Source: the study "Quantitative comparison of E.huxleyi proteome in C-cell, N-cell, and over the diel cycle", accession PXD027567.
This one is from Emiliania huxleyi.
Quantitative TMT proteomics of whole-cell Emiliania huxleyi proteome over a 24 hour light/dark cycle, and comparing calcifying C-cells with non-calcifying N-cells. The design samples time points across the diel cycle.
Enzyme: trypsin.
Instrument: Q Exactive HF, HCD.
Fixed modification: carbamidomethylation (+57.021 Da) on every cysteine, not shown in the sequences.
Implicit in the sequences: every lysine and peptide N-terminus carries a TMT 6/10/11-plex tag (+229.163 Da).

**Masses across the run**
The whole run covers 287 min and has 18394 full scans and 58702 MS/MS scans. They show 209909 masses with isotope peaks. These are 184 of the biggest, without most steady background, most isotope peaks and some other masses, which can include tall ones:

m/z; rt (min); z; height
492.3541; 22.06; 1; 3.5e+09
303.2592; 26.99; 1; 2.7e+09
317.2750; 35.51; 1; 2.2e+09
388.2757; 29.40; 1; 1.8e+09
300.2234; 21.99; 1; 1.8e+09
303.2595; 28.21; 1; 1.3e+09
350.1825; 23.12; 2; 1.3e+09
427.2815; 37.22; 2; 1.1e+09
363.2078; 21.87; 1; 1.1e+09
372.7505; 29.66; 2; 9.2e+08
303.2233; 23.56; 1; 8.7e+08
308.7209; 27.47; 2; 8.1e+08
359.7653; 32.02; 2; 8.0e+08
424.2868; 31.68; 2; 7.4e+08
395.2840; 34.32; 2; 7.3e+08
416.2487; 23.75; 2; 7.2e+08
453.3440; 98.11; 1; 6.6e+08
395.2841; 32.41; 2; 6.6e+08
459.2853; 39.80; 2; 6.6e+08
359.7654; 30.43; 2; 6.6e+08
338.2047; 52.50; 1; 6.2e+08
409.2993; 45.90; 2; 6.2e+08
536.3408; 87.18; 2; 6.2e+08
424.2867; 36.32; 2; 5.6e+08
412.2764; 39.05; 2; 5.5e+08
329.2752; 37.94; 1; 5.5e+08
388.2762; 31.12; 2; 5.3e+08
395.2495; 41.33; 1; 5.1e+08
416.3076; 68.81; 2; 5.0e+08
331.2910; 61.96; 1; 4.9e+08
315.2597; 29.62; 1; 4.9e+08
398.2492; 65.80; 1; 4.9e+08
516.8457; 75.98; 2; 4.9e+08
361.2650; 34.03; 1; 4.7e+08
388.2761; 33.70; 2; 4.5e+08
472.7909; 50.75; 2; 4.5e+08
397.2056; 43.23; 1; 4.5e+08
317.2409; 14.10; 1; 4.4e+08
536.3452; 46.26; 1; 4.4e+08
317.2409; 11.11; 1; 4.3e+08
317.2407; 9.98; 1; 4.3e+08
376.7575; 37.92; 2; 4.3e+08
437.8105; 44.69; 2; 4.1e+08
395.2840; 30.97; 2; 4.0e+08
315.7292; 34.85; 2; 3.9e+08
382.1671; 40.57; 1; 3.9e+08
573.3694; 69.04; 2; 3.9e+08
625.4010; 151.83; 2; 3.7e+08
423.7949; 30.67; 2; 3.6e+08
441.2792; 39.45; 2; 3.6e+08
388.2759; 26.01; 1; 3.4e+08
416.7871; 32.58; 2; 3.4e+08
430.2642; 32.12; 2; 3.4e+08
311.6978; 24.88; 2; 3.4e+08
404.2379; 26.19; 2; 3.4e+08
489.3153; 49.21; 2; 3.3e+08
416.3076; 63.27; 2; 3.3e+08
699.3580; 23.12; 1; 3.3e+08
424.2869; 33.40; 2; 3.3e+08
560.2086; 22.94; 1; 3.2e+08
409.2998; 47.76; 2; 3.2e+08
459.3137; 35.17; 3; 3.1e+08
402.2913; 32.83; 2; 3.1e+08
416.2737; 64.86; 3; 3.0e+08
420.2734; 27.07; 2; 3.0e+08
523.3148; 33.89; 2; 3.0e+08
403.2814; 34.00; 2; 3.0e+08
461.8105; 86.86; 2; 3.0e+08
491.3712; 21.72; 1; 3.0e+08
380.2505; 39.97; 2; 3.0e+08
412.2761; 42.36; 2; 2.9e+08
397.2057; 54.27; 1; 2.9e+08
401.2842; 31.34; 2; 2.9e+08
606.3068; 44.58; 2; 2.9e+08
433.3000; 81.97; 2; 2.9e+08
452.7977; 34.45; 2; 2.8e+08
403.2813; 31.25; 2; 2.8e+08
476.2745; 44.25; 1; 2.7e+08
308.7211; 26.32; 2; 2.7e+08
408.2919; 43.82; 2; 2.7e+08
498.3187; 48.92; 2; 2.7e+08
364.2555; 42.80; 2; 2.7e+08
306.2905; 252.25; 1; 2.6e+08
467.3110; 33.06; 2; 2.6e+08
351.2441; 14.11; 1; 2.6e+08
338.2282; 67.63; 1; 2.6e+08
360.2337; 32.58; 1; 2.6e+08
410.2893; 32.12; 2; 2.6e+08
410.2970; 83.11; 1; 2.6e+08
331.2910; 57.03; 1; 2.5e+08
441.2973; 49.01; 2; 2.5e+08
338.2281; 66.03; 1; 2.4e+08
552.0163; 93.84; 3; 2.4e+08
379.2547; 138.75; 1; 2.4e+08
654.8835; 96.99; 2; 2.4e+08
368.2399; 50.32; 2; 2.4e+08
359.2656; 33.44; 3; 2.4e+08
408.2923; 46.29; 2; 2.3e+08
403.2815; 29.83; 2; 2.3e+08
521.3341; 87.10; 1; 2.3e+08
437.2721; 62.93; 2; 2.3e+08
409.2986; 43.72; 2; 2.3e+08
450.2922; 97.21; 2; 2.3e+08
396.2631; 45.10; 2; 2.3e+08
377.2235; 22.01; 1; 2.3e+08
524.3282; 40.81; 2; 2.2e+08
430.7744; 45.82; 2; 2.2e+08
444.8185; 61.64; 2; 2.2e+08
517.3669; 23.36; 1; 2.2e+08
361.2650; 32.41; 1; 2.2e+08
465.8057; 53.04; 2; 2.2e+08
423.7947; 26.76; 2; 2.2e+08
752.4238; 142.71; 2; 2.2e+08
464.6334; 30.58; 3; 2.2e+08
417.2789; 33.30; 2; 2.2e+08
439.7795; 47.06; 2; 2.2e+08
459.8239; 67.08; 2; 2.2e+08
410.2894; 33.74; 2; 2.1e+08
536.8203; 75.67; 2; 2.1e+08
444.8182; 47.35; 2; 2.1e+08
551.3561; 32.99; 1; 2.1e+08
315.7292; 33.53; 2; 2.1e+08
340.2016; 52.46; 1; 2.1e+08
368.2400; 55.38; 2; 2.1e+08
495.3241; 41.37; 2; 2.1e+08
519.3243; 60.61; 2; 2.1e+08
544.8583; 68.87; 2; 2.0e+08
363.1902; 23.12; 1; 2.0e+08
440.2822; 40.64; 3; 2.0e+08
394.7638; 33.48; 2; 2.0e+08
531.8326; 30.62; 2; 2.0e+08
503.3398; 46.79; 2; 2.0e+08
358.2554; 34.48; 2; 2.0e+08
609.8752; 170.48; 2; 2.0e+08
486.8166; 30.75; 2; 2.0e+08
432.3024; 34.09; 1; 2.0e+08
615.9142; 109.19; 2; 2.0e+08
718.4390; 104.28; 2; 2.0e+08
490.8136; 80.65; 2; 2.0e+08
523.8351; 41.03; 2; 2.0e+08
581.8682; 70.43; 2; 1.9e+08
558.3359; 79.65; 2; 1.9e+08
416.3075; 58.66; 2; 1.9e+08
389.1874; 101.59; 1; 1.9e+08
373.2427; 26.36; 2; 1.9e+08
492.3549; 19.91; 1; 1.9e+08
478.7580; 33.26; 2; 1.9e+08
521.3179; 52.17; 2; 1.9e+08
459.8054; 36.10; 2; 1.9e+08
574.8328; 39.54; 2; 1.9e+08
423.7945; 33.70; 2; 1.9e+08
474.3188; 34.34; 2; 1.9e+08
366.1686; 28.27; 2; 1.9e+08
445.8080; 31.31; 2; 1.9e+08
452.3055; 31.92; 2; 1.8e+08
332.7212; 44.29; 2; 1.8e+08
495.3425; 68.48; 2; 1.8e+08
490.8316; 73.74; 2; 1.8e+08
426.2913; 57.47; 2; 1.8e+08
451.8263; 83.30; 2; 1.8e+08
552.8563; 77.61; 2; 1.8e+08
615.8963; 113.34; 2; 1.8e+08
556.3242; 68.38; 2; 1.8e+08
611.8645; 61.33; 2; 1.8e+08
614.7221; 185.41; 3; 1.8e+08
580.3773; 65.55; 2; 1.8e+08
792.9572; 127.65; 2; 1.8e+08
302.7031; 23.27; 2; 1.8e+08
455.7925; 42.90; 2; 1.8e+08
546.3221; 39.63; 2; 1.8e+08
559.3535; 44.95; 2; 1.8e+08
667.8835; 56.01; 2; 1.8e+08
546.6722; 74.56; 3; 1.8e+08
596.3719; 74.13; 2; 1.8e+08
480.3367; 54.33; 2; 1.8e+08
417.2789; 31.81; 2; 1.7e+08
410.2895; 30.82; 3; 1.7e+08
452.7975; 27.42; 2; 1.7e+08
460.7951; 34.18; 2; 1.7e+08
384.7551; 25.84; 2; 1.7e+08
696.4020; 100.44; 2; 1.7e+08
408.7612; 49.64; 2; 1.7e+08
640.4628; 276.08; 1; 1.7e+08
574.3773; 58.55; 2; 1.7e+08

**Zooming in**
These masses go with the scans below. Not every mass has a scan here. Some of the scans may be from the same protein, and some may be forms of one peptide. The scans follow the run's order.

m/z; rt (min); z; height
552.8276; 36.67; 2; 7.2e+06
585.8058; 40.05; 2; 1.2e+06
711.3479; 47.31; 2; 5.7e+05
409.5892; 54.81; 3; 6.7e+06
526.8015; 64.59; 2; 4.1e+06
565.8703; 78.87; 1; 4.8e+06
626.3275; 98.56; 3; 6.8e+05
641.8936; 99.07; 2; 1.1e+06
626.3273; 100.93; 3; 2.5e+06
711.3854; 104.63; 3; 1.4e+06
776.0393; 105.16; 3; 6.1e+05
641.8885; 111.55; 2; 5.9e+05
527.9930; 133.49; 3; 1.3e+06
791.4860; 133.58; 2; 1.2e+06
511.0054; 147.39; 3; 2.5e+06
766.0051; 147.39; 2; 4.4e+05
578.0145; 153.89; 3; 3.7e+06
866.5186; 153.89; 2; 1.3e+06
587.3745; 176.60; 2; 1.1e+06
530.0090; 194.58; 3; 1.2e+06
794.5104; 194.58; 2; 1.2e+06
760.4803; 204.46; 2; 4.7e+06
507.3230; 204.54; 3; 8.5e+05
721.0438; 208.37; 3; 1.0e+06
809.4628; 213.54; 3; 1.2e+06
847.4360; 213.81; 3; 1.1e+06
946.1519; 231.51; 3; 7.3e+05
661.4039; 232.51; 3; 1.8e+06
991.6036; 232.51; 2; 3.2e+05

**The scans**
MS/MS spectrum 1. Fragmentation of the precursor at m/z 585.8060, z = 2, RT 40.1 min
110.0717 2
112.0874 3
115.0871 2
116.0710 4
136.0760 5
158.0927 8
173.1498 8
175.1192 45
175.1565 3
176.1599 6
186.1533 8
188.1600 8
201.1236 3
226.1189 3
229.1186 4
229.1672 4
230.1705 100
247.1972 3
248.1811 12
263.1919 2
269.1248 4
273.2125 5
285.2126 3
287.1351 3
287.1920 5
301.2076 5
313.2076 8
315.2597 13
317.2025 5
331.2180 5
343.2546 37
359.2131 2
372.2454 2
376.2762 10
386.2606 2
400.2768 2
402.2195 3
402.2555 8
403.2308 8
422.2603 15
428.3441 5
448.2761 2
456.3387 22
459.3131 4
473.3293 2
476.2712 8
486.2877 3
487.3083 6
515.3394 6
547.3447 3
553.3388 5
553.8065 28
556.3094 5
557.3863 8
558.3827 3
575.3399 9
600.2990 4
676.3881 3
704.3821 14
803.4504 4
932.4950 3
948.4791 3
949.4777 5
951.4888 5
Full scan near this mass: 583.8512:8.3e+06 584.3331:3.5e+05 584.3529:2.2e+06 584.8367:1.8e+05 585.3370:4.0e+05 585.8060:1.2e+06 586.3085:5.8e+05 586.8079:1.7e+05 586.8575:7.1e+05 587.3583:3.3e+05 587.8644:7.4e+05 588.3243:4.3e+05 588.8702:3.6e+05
Proposed sequence: unassigned

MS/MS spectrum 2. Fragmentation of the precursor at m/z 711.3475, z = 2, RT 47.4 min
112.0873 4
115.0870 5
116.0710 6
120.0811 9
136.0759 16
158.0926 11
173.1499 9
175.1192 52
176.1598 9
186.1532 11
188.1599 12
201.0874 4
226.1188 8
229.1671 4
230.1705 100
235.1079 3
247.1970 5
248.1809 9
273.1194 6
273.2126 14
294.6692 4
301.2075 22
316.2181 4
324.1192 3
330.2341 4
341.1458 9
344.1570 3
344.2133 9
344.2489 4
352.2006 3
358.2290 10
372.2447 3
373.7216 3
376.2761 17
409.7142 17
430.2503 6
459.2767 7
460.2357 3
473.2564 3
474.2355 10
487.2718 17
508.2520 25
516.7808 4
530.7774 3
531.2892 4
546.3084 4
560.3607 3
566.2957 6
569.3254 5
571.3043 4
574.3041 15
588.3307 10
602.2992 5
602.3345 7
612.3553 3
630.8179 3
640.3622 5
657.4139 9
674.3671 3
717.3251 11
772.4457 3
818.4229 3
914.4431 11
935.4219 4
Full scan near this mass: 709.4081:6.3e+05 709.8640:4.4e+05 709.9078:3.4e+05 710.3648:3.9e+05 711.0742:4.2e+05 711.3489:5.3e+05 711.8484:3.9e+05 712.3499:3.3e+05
Proposed sequence: AGESPQDFADR
Posterior probability: 0.85
Other contenders: -
Source protein: methionine--tRNA ligase (EHUX00137_LOCUS15345, A0A7S3S6X6)
Peak identities:
230.1705  whole tag
175.1192  y1
508.2520  y4
301.2075  b1
487.2718  b3
574.3041  b4
273.2126  a1
914.4431  b7
158.0926  y1-NH3
358.2290  b2
341.1458  internal PQD
120.0811  immonium F
459.2767  a3
273.1194  y2-NH3
330.2341  a2
546.3084  a4
112.0873  immonium R-NH3
935.4219  y8
344.1570  y3-NH3

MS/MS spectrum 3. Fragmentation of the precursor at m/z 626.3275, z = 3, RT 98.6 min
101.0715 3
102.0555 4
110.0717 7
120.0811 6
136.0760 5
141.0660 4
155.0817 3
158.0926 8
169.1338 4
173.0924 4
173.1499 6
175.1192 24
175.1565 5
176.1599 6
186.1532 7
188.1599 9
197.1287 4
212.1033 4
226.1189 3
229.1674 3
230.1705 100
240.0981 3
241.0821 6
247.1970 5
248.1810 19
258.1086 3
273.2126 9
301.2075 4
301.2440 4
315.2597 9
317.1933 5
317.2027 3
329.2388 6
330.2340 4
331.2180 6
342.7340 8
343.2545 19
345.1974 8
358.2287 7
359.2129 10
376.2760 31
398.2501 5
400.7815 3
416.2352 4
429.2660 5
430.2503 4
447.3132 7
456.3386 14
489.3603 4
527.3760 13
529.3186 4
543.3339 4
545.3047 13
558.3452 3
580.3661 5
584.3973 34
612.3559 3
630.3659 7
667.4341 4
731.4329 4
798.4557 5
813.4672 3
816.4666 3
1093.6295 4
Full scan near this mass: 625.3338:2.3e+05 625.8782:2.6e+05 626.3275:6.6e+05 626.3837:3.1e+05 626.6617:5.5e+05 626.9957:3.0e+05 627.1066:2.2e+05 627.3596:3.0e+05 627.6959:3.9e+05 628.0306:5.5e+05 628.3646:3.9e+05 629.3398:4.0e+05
Proposed sequence: ILAGM[+15.9949]QEATGDVEAAR
Posterior probability: 0.99
Other contenders: -
Source protein: PCI domain-containing protein (EHUX00137_LOCUS13010, A0A7S3S3D0)
Peak identities:
230.1705  whole tag
584.3973  b4
175.1192  y1
343.2545  b1
456.3386  b2
527.3760  b3
545.3047  y5
315.2597  a1
158.0926  y1-NH3
317.1933  y3
731.4329  b5
102.0555  immonium E
667.4341  b5-CH4SO
101.0715  immonium Q

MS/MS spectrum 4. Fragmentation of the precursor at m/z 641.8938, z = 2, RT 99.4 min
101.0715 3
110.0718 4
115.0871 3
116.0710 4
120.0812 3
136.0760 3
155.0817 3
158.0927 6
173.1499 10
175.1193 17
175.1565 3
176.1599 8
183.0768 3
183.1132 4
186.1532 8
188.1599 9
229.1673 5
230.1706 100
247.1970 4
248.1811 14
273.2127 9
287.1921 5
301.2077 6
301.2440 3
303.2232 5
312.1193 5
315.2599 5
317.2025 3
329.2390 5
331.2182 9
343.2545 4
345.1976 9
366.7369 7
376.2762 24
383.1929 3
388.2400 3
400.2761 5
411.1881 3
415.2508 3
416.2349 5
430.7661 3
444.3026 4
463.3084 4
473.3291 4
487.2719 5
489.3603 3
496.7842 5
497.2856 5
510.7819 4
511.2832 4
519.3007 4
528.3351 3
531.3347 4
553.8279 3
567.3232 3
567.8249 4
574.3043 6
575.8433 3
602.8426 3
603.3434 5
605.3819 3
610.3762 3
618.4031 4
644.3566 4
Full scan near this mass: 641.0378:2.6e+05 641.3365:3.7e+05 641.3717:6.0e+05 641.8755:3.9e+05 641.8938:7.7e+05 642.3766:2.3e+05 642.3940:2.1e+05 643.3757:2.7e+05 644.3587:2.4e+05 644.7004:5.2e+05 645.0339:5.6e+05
Proposed sequence: no confident match

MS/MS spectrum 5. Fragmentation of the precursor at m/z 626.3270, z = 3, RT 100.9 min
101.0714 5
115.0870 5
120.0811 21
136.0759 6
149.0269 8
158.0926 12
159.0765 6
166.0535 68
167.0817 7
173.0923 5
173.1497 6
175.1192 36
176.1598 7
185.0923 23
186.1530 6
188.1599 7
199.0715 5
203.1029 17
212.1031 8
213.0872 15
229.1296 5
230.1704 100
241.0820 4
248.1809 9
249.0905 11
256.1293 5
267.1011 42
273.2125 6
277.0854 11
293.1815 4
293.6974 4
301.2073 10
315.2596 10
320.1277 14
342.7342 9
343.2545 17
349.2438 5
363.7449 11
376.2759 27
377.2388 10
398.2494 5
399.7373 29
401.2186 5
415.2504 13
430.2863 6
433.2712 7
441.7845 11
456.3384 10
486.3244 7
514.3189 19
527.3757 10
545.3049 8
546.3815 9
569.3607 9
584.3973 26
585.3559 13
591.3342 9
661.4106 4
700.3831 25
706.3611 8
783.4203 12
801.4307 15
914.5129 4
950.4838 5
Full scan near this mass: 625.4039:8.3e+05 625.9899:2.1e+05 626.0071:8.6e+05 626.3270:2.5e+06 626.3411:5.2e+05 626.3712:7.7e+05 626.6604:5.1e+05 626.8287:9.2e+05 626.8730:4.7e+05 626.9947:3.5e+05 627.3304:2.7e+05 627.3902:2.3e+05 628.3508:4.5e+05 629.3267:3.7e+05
The same precursor as scan 3, but 2 min later. The peaks in common include scan 3's b1, b2, b3, b4, y1 and y5.
Proposed sequence: ILAGM[+15.9949]QEATGDVEAAR
Posterior probability: 0.90
Other contenders: -
Source protein: PCI domain-containing protein (EHUX00137_LOCUS13010, A0A7S3S3D0)
Peak identities:
230.1704  whole tag
175.1192  y1
584.3973  b4
343.2545  b1
158.0926  y1-NH3
456.3384  b2
315.2596  a1
527.3757  b3
545.3049  y5
229.1296  y2-NH3
101.0714  immonium Q

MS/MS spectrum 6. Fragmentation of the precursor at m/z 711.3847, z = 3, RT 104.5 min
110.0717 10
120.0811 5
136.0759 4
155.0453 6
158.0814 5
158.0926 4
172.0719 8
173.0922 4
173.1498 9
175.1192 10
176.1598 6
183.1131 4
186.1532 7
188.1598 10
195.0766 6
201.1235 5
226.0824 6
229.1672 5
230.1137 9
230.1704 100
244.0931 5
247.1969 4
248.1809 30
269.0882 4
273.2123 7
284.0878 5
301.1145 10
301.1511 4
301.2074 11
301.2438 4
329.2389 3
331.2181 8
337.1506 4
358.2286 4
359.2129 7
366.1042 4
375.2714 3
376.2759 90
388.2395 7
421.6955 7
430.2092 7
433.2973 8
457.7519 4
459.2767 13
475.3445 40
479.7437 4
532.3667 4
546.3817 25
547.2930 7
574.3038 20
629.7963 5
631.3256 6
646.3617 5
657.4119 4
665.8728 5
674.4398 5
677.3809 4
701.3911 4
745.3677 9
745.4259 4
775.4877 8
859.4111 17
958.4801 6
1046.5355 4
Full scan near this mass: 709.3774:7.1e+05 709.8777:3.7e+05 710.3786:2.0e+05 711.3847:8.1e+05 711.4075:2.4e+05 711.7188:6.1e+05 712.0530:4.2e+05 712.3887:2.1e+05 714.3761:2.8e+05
Proposed sequence: ASADGNNVGNEVTQAVK
Posterior probability: 0.99
Other contenders: -
Source protein: SAP domain-containing protein (EMIHUDRAFT_109518, R1FWQ6)
Peak identities:
230.1704  whole tag
376.2759  y1
475.3445  y2
546.3817  y3
574.3038  b4
859.4111  b7
459.2767  b3
301.2074  b1
301.1145  internal GNE
230.1137  internal TQ
745.3677  b6
172.0719  internal GN
775.4877  y5
273.2123  a1
388.2395  b2
631.3256  b5
958.4801  b8
226.0824  internal NE-H2O
201.1235  internal VT
244.0931  internal NE
674.4398  y4
183.1131  internal VT-H2O
301.1511  internal TQA
657.4119  y4-NH3

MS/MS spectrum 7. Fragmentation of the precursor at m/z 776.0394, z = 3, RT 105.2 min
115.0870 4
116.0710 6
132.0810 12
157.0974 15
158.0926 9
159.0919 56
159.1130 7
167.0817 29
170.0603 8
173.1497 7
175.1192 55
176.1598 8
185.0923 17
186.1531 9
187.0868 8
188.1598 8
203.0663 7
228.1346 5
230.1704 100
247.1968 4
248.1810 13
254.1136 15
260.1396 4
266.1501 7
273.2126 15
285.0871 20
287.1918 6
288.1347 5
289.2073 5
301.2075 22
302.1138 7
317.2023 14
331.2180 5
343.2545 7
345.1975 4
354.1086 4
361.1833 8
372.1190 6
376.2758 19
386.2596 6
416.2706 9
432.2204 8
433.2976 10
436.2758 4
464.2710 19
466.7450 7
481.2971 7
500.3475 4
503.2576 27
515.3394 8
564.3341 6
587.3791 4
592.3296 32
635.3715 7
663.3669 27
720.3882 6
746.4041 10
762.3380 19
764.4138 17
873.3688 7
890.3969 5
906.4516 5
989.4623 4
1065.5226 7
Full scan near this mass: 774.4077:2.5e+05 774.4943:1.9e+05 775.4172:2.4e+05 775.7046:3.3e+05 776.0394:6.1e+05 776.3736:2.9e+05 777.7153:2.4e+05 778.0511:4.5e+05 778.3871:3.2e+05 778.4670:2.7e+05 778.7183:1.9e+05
Proposed sequence: AYQATWDSPSVQGSDAAADR via the M+1 peak
Posterior probability: 0.99
Other contenders: -
Source protein: PCI domain-containing protein (EHUX00137_LOCUS13010, A0A7S3S3D0)
Peak identities:
230.1704  whole tag
159.0919  immonium W
175.1192  y1
592.3296  b3
167.0817  internal SP-H2O
503.2576  y5
663.3669  b4
301.2075  b1
464.2710  b2
762.3380  y8
764.4138  b5
185.0923  internal SP
273.2126  a1
157.0974  internal SP-CO
746.4041  b5-H2O
158.0926  y1-NH3
361.1833  y3
432.2204  y4
1065.5226  b7
873.3688  y9-NH3
203.0663  internal DS
302.1138  internal WD
635.3715  a4
564.3341  a3
890.3969  y9
228.1346  internal VQ
288.1347  internal TW
436.2758  a2
260.1396  internal TW-CO
989.4623  y10

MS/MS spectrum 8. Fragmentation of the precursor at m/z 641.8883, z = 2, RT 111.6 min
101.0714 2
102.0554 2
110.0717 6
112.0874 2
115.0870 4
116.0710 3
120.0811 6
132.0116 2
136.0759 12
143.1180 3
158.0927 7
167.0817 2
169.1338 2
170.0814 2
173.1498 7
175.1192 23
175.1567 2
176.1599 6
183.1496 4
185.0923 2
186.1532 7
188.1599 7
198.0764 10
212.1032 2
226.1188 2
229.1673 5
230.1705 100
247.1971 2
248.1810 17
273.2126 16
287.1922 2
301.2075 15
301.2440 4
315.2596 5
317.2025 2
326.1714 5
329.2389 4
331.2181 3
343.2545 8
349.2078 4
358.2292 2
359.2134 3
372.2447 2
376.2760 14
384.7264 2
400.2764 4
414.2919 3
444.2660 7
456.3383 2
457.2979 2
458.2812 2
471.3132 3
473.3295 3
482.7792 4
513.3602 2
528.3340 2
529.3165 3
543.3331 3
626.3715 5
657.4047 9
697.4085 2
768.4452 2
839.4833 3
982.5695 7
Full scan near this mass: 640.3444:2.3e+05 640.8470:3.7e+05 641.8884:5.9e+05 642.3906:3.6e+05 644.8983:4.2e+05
Proposed sequence: APLDAAAVAVR
Posterior probability: 0.80
Other contenders: -
Source protein: Uncharacterized protein (EHUX00137_LOCUS2589, A0A7S3VYF7), if the peptide is right
Peak identities:
230.1705  whole tag
175.1192  y1
273.2126  a1
301.2075  b1
657.4047  y7
982.5695  y10
158.0927  y1-NH3
326.1714  internal PLD
626.3715  b4
482.7792  y10-H2O^2
839.4833  b7
697.4085  b5
768.4452  b6
112.0874  immonium R-NH3

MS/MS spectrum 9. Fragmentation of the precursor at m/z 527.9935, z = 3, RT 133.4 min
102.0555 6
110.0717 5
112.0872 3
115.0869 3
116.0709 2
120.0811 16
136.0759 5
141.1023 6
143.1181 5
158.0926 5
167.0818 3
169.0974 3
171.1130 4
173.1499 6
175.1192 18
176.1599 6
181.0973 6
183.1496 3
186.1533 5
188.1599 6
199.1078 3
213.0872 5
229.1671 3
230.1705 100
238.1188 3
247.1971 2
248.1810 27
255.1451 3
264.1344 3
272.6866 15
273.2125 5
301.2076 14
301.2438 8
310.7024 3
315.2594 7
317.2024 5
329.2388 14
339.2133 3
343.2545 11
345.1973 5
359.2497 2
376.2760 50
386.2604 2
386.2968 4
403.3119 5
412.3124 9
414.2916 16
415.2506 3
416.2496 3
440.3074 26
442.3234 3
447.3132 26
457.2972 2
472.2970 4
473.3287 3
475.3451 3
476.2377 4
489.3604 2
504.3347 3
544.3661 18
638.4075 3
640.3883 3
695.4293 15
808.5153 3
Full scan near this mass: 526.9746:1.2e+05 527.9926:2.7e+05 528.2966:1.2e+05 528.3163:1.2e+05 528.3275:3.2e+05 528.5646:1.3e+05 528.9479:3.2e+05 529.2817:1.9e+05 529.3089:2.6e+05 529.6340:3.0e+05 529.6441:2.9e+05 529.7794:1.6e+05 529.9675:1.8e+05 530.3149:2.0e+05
Proposed sequence: PLPTGIETPAK
Posterior probability: 0.99
Other contenders: -
Source protein: PCI domain-containing protein (EHUX00137_LOCUS13010, A0A7S3S3D0)
Peak identities:
230.1705  whole tag
376.2760  y1
447.3132  y2
440.3074  b2
544.3661  y3
272.6866  y3^2
695.4293  b5
412.3124  a2
102.0555  immonium E
638.4075  b4
808.5153  b6
359.2497  y1-NH3

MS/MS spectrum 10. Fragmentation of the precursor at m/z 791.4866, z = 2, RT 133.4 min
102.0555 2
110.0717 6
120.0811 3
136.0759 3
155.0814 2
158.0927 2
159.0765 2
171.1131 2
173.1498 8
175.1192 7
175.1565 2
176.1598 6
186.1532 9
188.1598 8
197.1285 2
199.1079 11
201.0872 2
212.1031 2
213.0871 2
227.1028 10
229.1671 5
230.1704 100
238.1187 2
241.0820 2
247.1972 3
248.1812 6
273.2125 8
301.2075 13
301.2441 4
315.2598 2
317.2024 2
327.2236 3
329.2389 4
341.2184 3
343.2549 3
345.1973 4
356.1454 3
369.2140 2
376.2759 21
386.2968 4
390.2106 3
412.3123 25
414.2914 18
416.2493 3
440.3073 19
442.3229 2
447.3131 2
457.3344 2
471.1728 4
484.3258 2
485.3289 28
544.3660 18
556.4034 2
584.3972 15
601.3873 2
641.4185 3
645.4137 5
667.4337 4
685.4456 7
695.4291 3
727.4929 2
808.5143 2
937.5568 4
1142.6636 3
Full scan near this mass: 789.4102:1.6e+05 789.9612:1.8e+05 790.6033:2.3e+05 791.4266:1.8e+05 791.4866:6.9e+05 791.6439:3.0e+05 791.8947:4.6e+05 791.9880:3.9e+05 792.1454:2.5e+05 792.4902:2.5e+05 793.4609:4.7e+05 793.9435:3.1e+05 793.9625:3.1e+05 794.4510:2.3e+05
Same neutral mass as scan 9, at another charge and at about the same time. The peaks in common include that scan's b2, b5, b6, y1, y2 and y3.
Proposed sequence: PLPTGIETPAK
Posterior probability: 0.99
Other contenders: -
Source protein: PCI domain-containing protein (EHUX00137_LOCUS13010, A0A7S3S3D0)
Peak identities:
230.1704  whole tag
412.3123  a2
376.2759  y1
440.3073  b2
544.3660  y3
645.4137  y4
937.5568  b7
667.4337  a5
695.4291  b5
1142.6636  y9
327.2236  b1
102.0555  immonium E
369.2140  internal LPTG
447.3131  y2
808.5143  b6

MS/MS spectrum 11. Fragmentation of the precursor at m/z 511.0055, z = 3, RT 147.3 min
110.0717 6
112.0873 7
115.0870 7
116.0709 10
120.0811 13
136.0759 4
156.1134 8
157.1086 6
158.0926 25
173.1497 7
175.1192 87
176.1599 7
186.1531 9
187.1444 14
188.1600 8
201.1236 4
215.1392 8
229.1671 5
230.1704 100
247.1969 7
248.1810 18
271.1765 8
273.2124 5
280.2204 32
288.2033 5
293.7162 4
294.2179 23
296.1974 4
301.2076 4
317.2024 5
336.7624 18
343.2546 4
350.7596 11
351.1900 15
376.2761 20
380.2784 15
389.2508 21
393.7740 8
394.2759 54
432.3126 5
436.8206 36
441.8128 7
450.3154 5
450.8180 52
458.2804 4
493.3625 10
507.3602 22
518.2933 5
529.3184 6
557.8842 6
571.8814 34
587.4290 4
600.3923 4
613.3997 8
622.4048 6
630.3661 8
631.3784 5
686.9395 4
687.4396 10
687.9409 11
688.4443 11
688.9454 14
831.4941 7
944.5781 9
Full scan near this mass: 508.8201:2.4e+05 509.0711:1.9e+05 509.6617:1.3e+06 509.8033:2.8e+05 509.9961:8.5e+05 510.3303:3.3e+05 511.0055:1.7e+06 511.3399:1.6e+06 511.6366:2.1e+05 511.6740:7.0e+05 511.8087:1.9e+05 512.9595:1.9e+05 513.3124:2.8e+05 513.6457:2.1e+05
Proposed sequence: KLSLIETLR
Posterior probability: 0.99
Other contenders: -
Source protein: PCI domain-containing protein (EHUX00137_LOCUS13010, A0A7S3S3D0)
Peak identities:
230.1704  whole tag
175.1192  y1
394.2759  b3^2
450.8180  b4^2
571.8814  b6^2
158.0926  y1-NH3
294.2179  b1^2
507.3602  b5^2
389.2508  y3
187.1444  internal TL-CO
350.7596  b2^2
944.5781  y8
215.1392  internal TL
613.3997  b7-H2O^2
271.1765  y2-NH3
112.0873  immonium R-NH3
831.4941  y7
441.8128  b4-H2O^2
622.4048  b7^2
157.1086  y1-H2O
631.3784  y5
518.2933  y4
288.2033  y2
201.1236  internal LS
587.4290  b1

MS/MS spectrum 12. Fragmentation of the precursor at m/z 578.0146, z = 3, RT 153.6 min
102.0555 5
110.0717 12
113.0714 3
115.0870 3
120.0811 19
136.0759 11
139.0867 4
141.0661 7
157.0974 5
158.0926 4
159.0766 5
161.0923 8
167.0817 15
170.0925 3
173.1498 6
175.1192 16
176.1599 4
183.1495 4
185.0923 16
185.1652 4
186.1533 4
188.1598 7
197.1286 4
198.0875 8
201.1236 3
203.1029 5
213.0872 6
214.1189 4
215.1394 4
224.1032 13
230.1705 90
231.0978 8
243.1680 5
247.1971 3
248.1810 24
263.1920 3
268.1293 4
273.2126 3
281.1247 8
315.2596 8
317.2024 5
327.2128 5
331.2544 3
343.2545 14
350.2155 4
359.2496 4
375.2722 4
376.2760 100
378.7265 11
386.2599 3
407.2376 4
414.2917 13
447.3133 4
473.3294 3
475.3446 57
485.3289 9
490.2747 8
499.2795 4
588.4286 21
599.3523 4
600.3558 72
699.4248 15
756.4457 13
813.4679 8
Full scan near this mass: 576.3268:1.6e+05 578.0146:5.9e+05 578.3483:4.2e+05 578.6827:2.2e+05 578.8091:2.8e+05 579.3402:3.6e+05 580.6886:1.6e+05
Proposed sequence: LAADVGGTTELVK
Posterior probability: 0.99
Other contenders: -
Source protein: PCI domain-containing protein (EHUX00137_LOCUS13010, A0A7S3S3D0)
Peak identities:
376.2760  y1
230.1705  whole tag
600.3558  b4
475.3446  y2
588.4286  y3
185.0923  internal TT-H2O
699.4248  b5
343.2545  b1
414.2917  b2
756.4457  b6
485.3289  b3
231.0978  internal TE
813.4679  b7
315.2596  a1
141.0661  internal GT-H2O
213.0872  internal TE-H2O
102.0555  immonium E
157.0974  internal VG
159.0766  internal GT
203.1029  internal TT
214.1189  internal VGG
359.2496  y1-NH3

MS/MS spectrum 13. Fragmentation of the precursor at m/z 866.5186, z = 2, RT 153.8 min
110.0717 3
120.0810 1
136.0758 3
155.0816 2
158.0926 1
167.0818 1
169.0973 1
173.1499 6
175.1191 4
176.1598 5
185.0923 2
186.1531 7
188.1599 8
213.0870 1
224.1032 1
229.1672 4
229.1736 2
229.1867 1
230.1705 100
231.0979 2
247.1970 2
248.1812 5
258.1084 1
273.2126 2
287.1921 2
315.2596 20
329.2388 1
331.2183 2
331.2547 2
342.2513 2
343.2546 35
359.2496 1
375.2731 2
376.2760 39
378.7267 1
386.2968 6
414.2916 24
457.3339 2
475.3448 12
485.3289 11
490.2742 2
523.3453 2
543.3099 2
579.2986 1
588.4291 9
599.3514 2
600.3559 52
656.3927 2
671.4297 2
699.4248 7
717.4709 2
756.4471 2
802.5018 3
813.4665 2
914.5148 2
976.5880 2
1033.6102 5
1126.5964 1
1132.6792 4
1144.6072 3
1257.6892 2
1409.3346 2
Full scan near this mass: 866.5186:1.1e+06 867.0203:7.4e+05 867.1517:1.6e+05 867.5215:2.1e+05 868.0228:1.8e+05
Same neutral mass as scan 12, at another charge and at about the same time. Recurring here: that scan's b3, b4, b5, b6, b7, y1, y2 and y3.
Proposed sequence: LAADVGGTTELVK
Posterior probability: 0.99
Other contenders: -
Source protein: PCI domain-containing protein (EHUX00137_LOCUS13010, A0A7S3S3D0)
Peak identities:
230.1705  whole tag
600.3559  b4
376.2760  y1
343.2546  b1
414.2916  b2
315.2596  a1
475.3448  y2
485.3289  b3
588.4291  y3
699.4248  b5
386.2968  a2
1033.6102  y8
1132.6792  y9
1144.6072  b10
756.4471  b6
914.5148  b8
457.3339  a3
976.5880  y7
813.4665  b7
1257.6892  b11
231.0979  internal TE
671.4297  a5
717.4709  y4
359.2496  y1-NH3
213.0870  internal TE-H2O
258.1084  internal AAD
1126.5964  b10-H2O

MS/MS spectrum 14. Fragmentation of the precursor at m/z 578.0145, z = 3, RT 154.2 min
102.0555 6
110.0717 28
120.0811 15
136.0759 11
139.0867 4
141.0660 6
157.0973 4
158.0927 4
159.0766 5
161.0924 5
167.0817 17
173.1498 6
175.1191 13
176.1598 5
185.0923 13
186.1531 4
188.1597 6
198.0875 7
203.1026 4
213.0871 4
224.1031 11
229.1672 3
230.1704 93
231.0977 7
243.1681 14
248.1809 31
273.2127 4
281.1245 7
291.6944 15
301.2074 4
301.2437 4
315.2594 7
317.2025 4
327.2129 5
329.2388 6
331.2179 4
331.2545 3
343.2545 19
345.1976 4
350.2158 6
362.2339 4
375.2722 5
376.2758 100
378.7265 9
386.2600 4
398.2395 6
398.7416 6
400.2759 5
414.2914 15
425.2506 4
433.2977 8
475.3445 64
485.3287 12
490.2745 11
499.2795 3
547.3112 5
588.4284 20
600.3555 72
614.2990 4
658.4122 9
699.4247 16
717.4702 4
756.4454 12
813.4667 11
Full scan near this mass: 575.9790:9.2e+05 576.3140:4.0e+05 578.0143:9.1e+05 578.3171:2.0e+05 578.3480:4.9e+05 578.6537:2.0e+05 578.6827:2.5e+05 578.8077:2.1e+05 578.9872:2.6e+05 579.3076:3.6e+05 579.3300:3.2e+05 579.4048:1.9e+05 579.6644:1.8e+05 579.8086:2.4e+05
The same precursor as scan 12. Shared peaks include scan 12's b3, b4, b5, b6, b7, y1, y2 and y3.
Proposed sequence: LAADVGGTTELVK
Posterior probability: 0.99
Other contenders: -
Source protein: PCI domain-containing protein (EHUX00137_LOCUS13010, A0A7S3S3D0)
Peak identities:
376.2758  y1
230.1704  whole tag
600.3555  b4
475.3445  y2
588.4284  y3
343.2545  b1
699.4247  b5
414.2914  b2
185.0923  internal TT-H2O
756.4454  b6
485.3287  b3
813.4667  b7
315.2594  a1
231.0977  internal TE
141.0660  internal GT-H2O
102.0555  immonium E
159.0766  internal GT
203.1026  internal TT
213.0871  internal TE-H2O
157.0973  internal VG
717.4702  y4

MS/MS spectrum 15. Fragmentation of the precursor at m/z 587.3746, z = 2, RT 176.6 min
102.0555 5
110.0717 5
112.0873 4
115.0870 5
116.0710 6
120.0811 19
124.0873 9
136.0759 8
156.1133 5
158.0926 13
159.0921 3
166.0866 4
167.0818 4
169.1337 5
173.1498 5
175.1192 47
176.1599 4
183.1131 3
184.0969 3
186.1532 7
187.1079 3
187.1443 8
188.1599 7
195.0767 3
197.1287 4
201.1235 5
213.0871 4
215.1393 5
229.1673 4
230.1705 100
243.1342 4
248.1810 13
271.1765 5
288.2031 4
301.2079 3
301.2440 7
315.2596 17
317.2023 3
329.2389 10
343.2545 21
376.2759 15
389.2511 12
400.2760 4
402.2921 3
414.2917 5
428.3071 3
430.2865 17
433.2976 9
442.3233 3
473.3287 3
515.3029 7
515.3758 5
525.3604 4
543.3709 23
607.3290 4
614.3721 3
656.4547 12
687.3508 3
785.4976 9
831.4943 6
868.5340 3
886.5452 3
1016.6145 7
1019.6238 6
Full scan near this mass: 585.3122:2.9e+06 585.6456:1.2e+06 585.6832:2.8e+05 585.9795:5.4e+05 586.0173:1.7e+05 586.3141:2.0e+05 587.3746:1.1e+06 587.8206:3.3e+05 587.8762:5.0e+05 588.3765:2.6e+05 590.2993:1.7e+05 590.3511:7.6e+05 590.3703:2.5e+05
Against scan 11, the neutral mass is about 357.26 Da lighter. Recurring here: scan 11's y1, y2, y3 and y7.
Proposed sequence: LSLIETLR
Posterior probability: 0.98
Other contenders: -
Source protein: PCI domain-containing protein (EHUX00137_LOCUS13010, A0A7S3S3D0)
Peak identities:
230.1705  whole tag
175.1192  y1
543.3709  b3
343.2545  b1
315.2596  a1
430.2865  b2
158.0926  y1-NH3
656.4547  b4
389.2511  y3
785.4976  b5
831.4943  y7
271.1765  y2-NH3
515.3758  a3
102.0555  immonium E
112.0873  immonium R-NH3
288.2031  y2
525.3604  b3-H2O
868.5340  b6-H2O
886.5452  b6
402.2921  a2

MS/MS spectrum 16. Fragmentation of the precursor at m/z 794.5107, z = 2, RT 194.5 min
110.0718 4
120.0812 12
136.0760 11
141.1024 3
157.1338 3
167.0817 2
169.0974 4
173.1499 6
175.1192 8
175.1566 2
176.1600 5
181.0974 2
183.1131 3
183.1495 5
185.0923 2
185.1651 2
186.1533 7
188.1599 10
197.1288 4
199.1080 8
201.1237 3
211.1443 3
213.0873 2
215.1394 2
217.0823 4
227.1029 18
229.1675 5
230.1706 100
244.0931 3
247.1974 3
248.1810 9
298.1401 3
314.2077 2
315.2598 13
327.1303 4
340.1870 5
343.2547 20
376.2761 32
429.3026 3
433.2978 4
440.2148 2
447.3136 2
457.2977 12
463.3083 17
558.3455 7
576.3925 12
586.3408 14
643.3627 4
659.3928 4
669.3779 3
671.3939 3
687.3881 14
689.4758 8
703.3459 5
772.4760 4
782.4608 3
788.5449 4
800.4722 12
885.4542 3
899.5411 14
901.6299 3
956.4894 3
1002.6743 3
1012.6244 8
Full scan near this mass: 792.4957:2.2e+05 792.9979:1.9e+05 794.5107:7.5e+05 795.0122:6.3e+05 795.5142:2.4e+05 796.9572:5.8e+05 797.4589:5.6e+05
Proposed sequence: LNETIVLLSK
Posterior probability: 0.99
Other contenders: -
Source protein: PCI domain-containing protein (EHUX00137_LOCUS13010, A0A7S3S3D0)
Peak identities:
230.1706  whole tag
376.2761  y1
343.2547  b1
463.3083  y2
586.3408  b3
899.5411  b6
687.3881  b4
315.2598  a1
457.2977  b2
576.3925  y3
800.4722  b5
1012.6244  b7
689.4758  y4
558.3455  a3
659.3928  a4
788.5449  y5
772.4760  a5
1002.6743  y7
429.3026  a2
782.4608  b5-H2O
669.3779  b4-H2O
901.6299  y6
314.2077  internal TIV

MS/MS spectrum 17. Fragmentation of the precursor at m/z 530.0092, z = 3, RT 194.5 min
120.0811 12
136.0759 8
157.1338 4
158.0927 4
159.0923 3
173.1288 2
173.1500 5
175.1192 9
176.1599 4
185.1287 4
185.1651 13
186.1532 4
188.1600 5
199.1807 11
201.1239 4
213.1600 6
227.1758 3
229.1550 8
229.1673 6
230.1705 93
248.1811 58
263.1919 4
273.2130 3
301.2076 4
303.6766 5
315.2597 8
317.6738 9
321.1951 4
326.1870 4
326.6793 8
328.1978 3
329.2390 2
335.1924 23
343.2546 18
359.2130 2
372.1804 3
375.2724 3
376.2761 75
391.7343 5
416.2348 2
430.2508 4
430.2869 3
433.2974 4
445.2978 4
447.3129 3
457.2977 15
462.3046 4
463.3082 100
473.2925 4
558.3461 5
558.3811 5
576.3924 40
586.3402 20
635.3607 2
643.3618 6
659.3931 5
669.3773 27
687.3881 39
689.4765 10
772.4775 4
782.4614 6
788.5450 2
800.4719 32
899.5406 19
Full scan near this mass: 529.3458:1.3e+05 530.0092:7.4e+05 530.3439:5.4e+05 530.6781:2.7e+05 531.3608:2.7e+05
Same neutral mass as scan 16, in a different charge state and at about the same time. The peaks in common include scan 16's b4, b5, b6, y1, y2, y3, y4 and y5.
Proposed sequence: LNETIVLLSK
Posterior probability: 0.99
Other contenders: -
Source protein: PCI domain-containing protein (EHUX00137_LOCUS13010, A0A7S3S3D0)
Peak identities:
463.3082  y2
230.1705  whole tag
376.2761  y1
576.3924  y3
687.3881  b4
800.4719  b5
669.3773  b4-H2O
586.3402  b3
899.5406  b6
343.2546  b1
457.2977  b2
185.1651  internal IV-CO
199.1807  internal LL-CO
689.4765  y4
315.2597  a1
213.1600  internal IV
782.4614  b5-H2O
558.3811  y3-H2O
659.3931  a4
558.3461  a3
772.4775  a5
445.2978  y2-H2O
201.1239  internal LS
227.1758  internal LL
173.1288  internal LS-CO
788.5450  y5

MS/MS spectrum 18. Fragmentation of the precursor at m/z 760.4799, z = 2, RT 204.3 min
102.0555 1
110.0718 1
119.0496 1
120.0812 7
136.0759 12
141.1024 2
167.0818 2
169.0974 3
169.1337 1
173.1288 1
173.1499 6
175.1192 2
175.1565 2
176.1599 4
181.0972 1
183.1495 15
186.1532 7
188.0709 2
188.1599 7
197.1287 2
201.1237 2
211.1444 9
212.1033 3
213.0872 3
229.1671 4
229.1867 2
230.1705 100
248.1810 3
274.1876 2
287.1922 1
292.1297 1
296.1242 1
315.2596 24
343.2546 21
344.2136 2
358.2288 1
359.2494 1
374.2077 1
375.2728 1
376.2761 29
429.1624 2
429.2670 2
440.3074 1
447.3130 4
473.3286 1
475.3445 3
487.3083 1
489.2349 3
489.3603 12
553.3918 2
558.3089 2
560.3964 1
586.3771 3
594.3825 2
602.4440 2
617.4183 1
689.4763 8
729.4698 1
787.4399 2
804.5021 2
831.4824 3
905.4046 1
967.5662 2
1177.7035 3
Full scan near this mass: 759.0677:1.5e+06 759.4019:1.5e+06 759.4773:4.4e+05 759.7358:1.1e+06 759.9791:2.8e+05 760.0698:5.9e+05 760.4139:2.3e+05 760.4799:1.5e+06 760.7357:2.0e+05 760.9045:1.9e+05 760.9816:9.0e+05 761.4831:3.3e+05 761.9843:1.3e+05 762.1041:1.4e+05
Proposed sequence: LPLYDSLLK
Posterior probability: 0.99
Other contenders: -
Source protein: PCI domain-containing protein (EHUX00137_LOCUS13010, A0A7S3S3D0)
Peak identities:
230.1705  whole tag
376.2761  y1
315.2596  a1
343.2546  b1
136.0759  immonium Y
489.3603  y2
689.4763  y4
1177.7035  y8
831.4824  b5
489.2349  internal PLYD
602.4440  y3
967.5662  y6
553.3918  b3
804.5021  y5
374.2077  internal PLY
440.3074  b2
359.2494  y1-NH3

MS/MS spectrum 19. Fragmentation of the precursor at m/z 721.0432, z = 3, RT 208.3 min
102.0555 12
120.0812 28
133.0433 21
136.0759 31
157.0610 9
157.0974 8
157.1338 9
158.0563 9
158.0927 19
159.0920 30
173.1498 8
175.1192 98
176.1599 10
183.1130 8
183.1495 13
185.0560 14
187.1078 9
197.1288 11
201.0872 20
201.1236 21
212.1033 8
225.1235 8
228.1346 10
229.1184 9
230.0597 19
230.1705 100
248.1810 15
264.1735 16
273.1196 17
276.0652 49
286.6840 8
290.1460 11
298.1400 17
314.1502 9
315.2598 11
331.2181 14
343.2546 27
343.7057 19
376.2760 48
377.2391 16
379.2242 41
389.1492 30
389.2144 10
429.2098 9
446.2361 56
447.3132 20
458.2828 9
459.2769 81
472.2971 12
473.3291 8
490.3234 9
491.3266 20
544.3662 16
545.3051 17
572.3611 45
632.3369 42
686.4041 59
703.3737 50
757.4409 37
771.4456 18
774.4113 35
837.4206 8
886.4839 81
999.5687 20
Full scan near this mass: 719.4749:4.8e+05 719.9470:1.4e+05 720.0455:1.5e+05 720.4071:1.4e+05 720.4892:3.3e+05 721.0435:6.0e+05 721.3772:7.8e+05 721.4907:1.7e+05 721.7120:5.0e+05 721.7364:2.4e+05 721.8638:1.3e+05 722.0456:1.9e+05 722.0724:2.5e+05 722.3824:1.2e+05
Proposed sequence: TQINAELCDLAASVGVDR
Posterior probability: 0.99
Other contenders: -
Source protein: SAP domain-containing protein (EMIHUDRAFT_109518, R1FWQ6)
Peak identities:
230.1705  whole tag
175.1192  y1
886.4839  b6
459.2769  b2
686.4041  b4
446.2361  y4
703.3737  y7
276.0652  internal CD
572.3611  b3
632.3369  y6
757.4409  b5
774.4113  y8
389.1492  internal LCD
133.0433  immonium C(cam)
201.1236  internal DL-CO
999.5687  b7
201.0872  internal AE
158.0927  y1-NH3
273.1196  y2-NH3
545.3051  y5
544.3662  a3
331.2181  b1
102.0555  immonium E
290.1460  y2
228.1346  internal IN
389.2144  y3
429.2098  y4-NH3
187.1078  internal SV
229.1184  internal DL
157.0974  internal VG

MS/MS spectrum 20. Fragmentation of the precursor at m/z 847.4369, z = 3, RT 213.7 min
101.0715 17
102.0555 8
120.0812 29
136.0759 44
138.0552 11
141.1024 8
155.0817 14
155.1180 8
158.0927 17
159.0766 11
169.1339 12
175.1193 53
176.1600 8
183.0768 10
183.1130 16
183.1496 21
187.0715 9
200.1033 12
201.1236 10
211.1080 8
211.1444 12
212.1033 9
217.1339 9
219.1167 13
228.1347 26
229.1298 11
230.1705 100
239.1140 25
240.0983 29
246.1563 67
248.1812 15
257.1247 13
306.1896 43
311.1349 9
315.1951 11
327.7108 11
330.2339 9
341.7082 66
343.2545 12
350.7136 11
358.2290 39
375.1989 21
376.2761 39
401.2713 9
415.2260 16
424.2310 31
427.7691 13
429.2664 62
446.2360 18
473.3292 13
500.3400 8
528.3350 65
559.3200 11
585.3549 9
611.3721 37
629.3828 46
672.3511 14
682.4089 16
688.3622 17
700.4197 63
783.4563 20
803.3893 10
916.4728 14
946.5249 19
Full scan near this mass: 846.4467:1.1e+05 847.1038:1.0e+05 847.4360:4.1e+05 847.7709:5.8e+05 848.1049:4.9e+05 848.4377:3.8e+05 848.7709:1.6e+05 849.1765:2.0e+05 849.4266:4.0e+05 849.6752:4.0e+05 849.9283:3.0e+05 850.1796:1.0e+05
Proposed sequence: QAVTAM[+15.9949]VQQASTYLDELAEAR
Posterior probability: 0.99
Other contenders: -
Source protein: PCI domain-containing protein (EHUX00137_LOCUS13010, A0A7S3S3D0)
Peak identities:
230.1705  whole tag
246.1563  y2
528.3350  b3
700.4197  b5
429.2664  b2
175.1193  y1
629.3828  b4
136.0759  immonium Y
358.2290  b1
611.3721  b4-H2O
228.1347  internal VQ
375.1989  y3
783.4563  b6-CH4SO
946.5249  b7
446.2360  y4
158.0927  y1-NH3
688.3622  y6
101.0715  immonium Q
682.4089  b5-H2O
183.1130  internal VT-H2O
916.4728  y8
257.1247  internal QQ
200.1033  internal QA
159.0766  internal AS
559.3200  y5
229.1298  y2-NH3
201.1236  internal VT
803.3893  y7
401.2713  a2
330.2339  a1
500.3400  a3
102.0555  immonium E

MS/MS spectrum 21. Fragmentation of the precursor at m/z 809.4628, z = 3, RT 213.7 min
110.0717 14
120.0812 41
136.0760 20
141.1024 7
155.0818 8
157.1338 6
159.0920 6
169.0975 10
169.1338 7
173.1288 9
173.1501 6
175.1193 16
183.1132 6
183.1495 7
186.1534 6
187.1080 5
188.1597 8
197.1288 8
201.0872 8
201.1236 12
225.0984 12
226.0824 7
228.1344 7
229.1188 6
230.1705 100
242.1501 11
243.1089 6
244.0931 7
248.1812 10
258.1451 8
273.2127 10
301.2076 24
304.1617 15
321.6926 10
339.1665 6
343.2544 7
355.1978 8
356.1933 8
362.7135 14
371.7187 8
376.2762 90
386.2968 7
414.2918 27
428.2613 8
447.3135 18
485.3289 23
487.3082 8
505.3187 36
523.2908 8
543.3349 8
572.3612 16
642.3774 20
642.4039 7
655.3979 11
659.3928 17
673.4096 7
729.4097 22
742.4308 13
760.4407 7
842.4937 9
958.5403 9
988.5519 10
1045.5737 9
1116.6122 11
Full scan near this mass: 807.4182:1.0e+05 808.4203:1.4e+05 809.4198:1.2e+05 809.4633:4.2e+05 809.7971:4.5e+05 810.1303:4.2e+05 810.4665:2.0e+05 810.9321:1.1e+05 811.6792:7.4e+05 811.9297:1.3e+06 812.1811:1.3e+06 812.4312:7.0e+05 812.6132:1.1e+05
Proposed sequence: ALASTSLDGALQNLLSHEK
Posterior probability: 0.99
Other contenders: -
Source protein: PCI domain-containing protein (EHUX00137_LOCUS13010, A0A7S3S3D0)
Peak identities:
230.1705  whole tag
376.2762  y1
505.3187  y2
414.2918  b2
301.2076  b1
485.3289  b3
729.4097  y4
642.3774  y3
572.3612  b4
110.0717  immonium H
742.4308  b6-H2O
225.0984  internal SH
201.1236  internal SL
655.3979  b5-H2O
1116.6122  b10
242.1501  internal LQ
321.6926  y3^2
273.2127  a1
988.5519  b8
842.4937  y5
1045.5737  b9
173.1288  internal SL-CO
356.1933  internal LQN
487.3082  y2-H2O
673.4096  b5
760.4407  b6
386.2968  a2
244.0931  internal DGA
228.1344  internal NL
229.1188  internal LD
243.1089  internal QN
183.1132  internal SL-H2O

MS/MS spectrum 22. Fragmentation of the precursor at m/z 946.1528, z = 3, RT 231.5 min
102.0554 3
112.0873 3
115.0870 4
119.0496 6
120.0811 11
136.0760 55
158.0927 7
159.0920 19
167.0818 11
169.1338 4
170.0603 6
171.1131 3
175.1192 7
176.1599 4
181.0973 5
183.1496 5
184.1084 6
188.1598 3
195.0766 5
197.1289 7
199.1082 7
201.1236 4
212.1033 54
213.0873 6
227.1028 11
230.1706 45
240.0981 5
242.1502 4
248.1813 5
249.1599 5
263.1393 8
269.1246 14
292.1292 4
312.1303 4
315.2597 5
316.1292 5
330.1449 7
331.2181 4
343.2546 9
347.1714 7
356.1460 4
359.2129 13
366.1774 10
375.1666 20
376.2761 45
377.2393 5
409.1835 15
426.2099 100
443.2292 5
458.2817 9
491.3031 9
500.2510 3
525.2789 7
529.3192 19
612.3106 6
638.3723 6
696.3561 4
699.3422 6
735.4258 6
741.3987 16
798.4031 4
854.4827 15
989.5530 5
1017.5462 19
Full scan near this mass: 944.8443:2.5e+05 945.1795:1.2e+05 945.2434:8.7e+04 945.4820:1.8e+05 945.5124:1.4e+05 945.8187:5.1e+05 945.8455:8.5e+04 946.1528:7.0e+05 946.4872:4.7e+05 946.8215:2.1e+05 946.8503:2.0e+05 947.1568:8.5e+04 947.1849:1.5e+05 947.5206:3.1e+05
Proposed sequence: EVAPDLYPNYIGAIYECFDK via the M+1 peak
Posterior probability: 0.99
Other contenders: -
Source protein: SAP domain-containing protein (EMIHUDRAFT_109518, R1FWQ6)
Peak identities:
136.0760  immonium Y
376.2761  y1
230.1706  whole tag
375.1666  internal YPN
529.3192  b3
1017.5462  b7
741.3987  b5
854.4827  b6
359.2129  b1
120.0811  immonium F
458.2817  b2
491.3031  y2
638.3723  y3
989.5530  a7
242.1502  internal IGA
331.2181  a1
798.4031  y4
102.0554  immonium E

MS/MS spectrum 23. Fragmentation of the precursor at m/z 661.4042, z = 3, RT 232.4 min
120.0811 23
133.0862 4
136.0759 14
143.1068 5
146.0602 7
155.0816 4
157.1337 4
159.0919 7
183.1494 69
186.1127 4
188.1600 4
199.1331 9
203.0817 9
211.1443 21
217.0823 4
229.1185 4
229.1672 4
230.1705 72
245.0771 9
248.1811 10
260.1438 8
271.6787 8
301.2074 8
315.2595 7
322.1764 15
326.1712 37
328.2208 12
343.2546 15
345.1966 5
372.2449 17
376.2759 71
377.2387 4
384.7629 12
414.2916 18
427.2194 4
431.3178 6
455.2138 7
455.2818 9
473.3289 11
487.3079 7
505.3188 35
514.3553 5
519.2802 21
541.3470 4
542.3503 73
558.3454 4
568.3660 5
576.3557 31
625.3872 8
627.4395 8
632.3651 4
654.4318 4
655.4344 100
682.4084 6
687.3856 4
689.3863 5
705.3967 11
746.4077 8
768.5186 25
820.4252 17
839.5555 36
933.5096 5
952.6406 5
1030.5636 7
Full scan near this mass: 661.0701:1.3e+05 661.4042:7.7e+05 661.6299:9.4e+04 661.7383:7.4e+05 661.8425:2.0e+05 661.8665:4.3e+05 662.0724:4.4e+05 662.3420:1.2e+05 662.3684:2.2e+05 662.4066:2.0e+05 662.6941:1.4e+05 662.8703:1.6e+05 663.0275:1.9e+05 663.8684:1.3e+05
Proposed sequence: LAQLLALPLDEAEK
Posterior probability: 0.99
Other contenders: -
Source protein: PCI domain-containing protein (EHUX00137_LOCUS13010, A0A7S3S3D0)
Peak identities:
655.4344  b4
542.3503  b3
230.1705  whole tag
376.2759  y1
183.1494  internal LP-CO
326.1712  internal PLD
839.5555  b6
505.3188  y2
576.3557  y3
768.5186  b5
211.1443  internal LP
414.2916  b2
820.4252  y5
343.2546  b1
705.3967  y4
245.0771  internal DE
627.4395  a4
487.3079  y2-H2O
315.2595  a1
1030.5636  y7
455.2138  internal PLDE
952.6406  b7
933.5096  y6
514.3553  a3
558.3454  y3-H2O
217.0823  internal DE-CO
687.3856  y4-H2O
229.1185  internal LD

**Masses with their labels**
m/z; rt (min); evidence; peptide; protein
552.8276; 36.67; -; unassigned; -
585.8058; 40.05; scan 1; unassigned; -
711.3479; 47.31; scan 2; AGESPQDFADR; methionine--tRNA ligase (A0A7S3S6X6)
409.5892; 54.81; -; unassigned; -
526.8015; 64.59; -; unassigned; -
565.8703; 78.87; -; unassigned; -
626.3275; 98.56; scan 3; ILAGM[+15.9949]QEATGDVEAAR; PCI domain-containing protein (A0A7S3S3D0)
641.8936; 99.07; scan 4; unassigned; -
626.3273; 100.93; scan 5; ILAGM[+15.9949]QEATGDVEAAR; PCI domain-containing protein (A0A7S3S3D0)
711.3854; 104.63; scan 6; ASADGNNVGNEVTQAVK; SAP domain-containing protein (R1FWQ6)
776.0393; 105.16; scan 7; AYQATWDSPSVQGSDAAADR via the M+1 peak; PCI domain-containing protein (A0A7S3S3D0)
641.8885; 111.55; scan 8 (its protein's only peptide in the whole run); APLDAAAVAVR (uncertain); Uncharacterized protein (A0A7S3VYF7), if the peptide is right (rests on one peptide)
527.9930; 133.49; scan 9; PLPTGIETPAK; PCI domain-containing protein (A0A7S3S3D0)
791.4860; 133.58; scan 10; PLPTGIETPAK; PCI domain-containing protein (A0A7S3S3D0)
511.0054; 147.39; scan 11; KLSLIETLR; PCI domain-containing protein (A0A7S3S3D0)
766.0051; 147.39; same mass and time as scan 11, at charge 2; KLSLIETLR; PCI domain-containing protein (A0A7S3S3D0)
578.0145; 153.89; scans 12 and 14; LAADVGGTTELVK; PCI domain-containing protein (A0A7S3S3D0)
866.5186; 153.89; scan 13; LAADVGGTTELVK; PCI domain-containing protein (A0A7S3S3D0)
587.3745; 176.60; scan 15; LSLIETLR; PCI domain-containing protein (A0A7S3S3D0)
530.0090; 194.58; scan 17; LNETIVLLSK; PCI domain-containing protein (A0A7S3S3D0)
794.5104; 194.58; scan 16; LNETIVLLSK; PCI domain-containing protein (A0A7S3S3D0)
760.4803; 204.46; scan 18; LPLYDSLLK; PCI domain-containing protein (A0A7S3S3D0)
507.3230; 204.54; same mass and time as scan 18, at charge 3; LPLYDSLLK; PCI domain-containing protein (A0A7S3S3D0)
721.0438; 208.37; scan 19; TQINAELCDLAASVGVDR; SAP domain-containing protein (R1FWQ6)
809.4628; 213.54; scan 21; ALASTSLDGALQNLLSHEK; PCI domain-containing protein (A0A7S3S3D0)
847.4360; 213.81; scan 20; QAVTAM[+15.9949]VQQASTYLDELAEAR; PCI domain-containing protein (A0A7S3S3D0)
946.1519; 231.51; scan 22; EVAPDLYPNYIGAIYECFDK via the M+1 peak; SAP domain-containing protein (R1FWQ6)
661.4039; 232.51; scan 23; LAQLLALPLDEAEK; PCI domain-containing protein (A0A7S3S3D0)
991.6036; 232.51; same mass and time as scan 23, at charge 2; LAQLLALPLDEAEK; PCI domain-containing protein (A0A7S3S3D0)

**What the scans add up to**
- Scans 3, 5, 7, 9, 10, 11, 12, 13, 14, 15, 16, 17, 18, 20, 21 and 23: 11 peptides of PCI domain-containing protein (EHUX00137_LOCUS13010, A0A7S3S3D0). These scans cover residues 18-28, 43-61, 65-77, 92-101, 108-137, 156-171, 254-273, 307-315 and 378-391 of its 455 residues.
- Scans 6, 19 and 22: 3 peptides of SAP domain-containing protein (EMIHUDRAFT_109518, R1FWQ6). These scans cover residues 163-182, 196-213 and 224-240 of its 294 residues.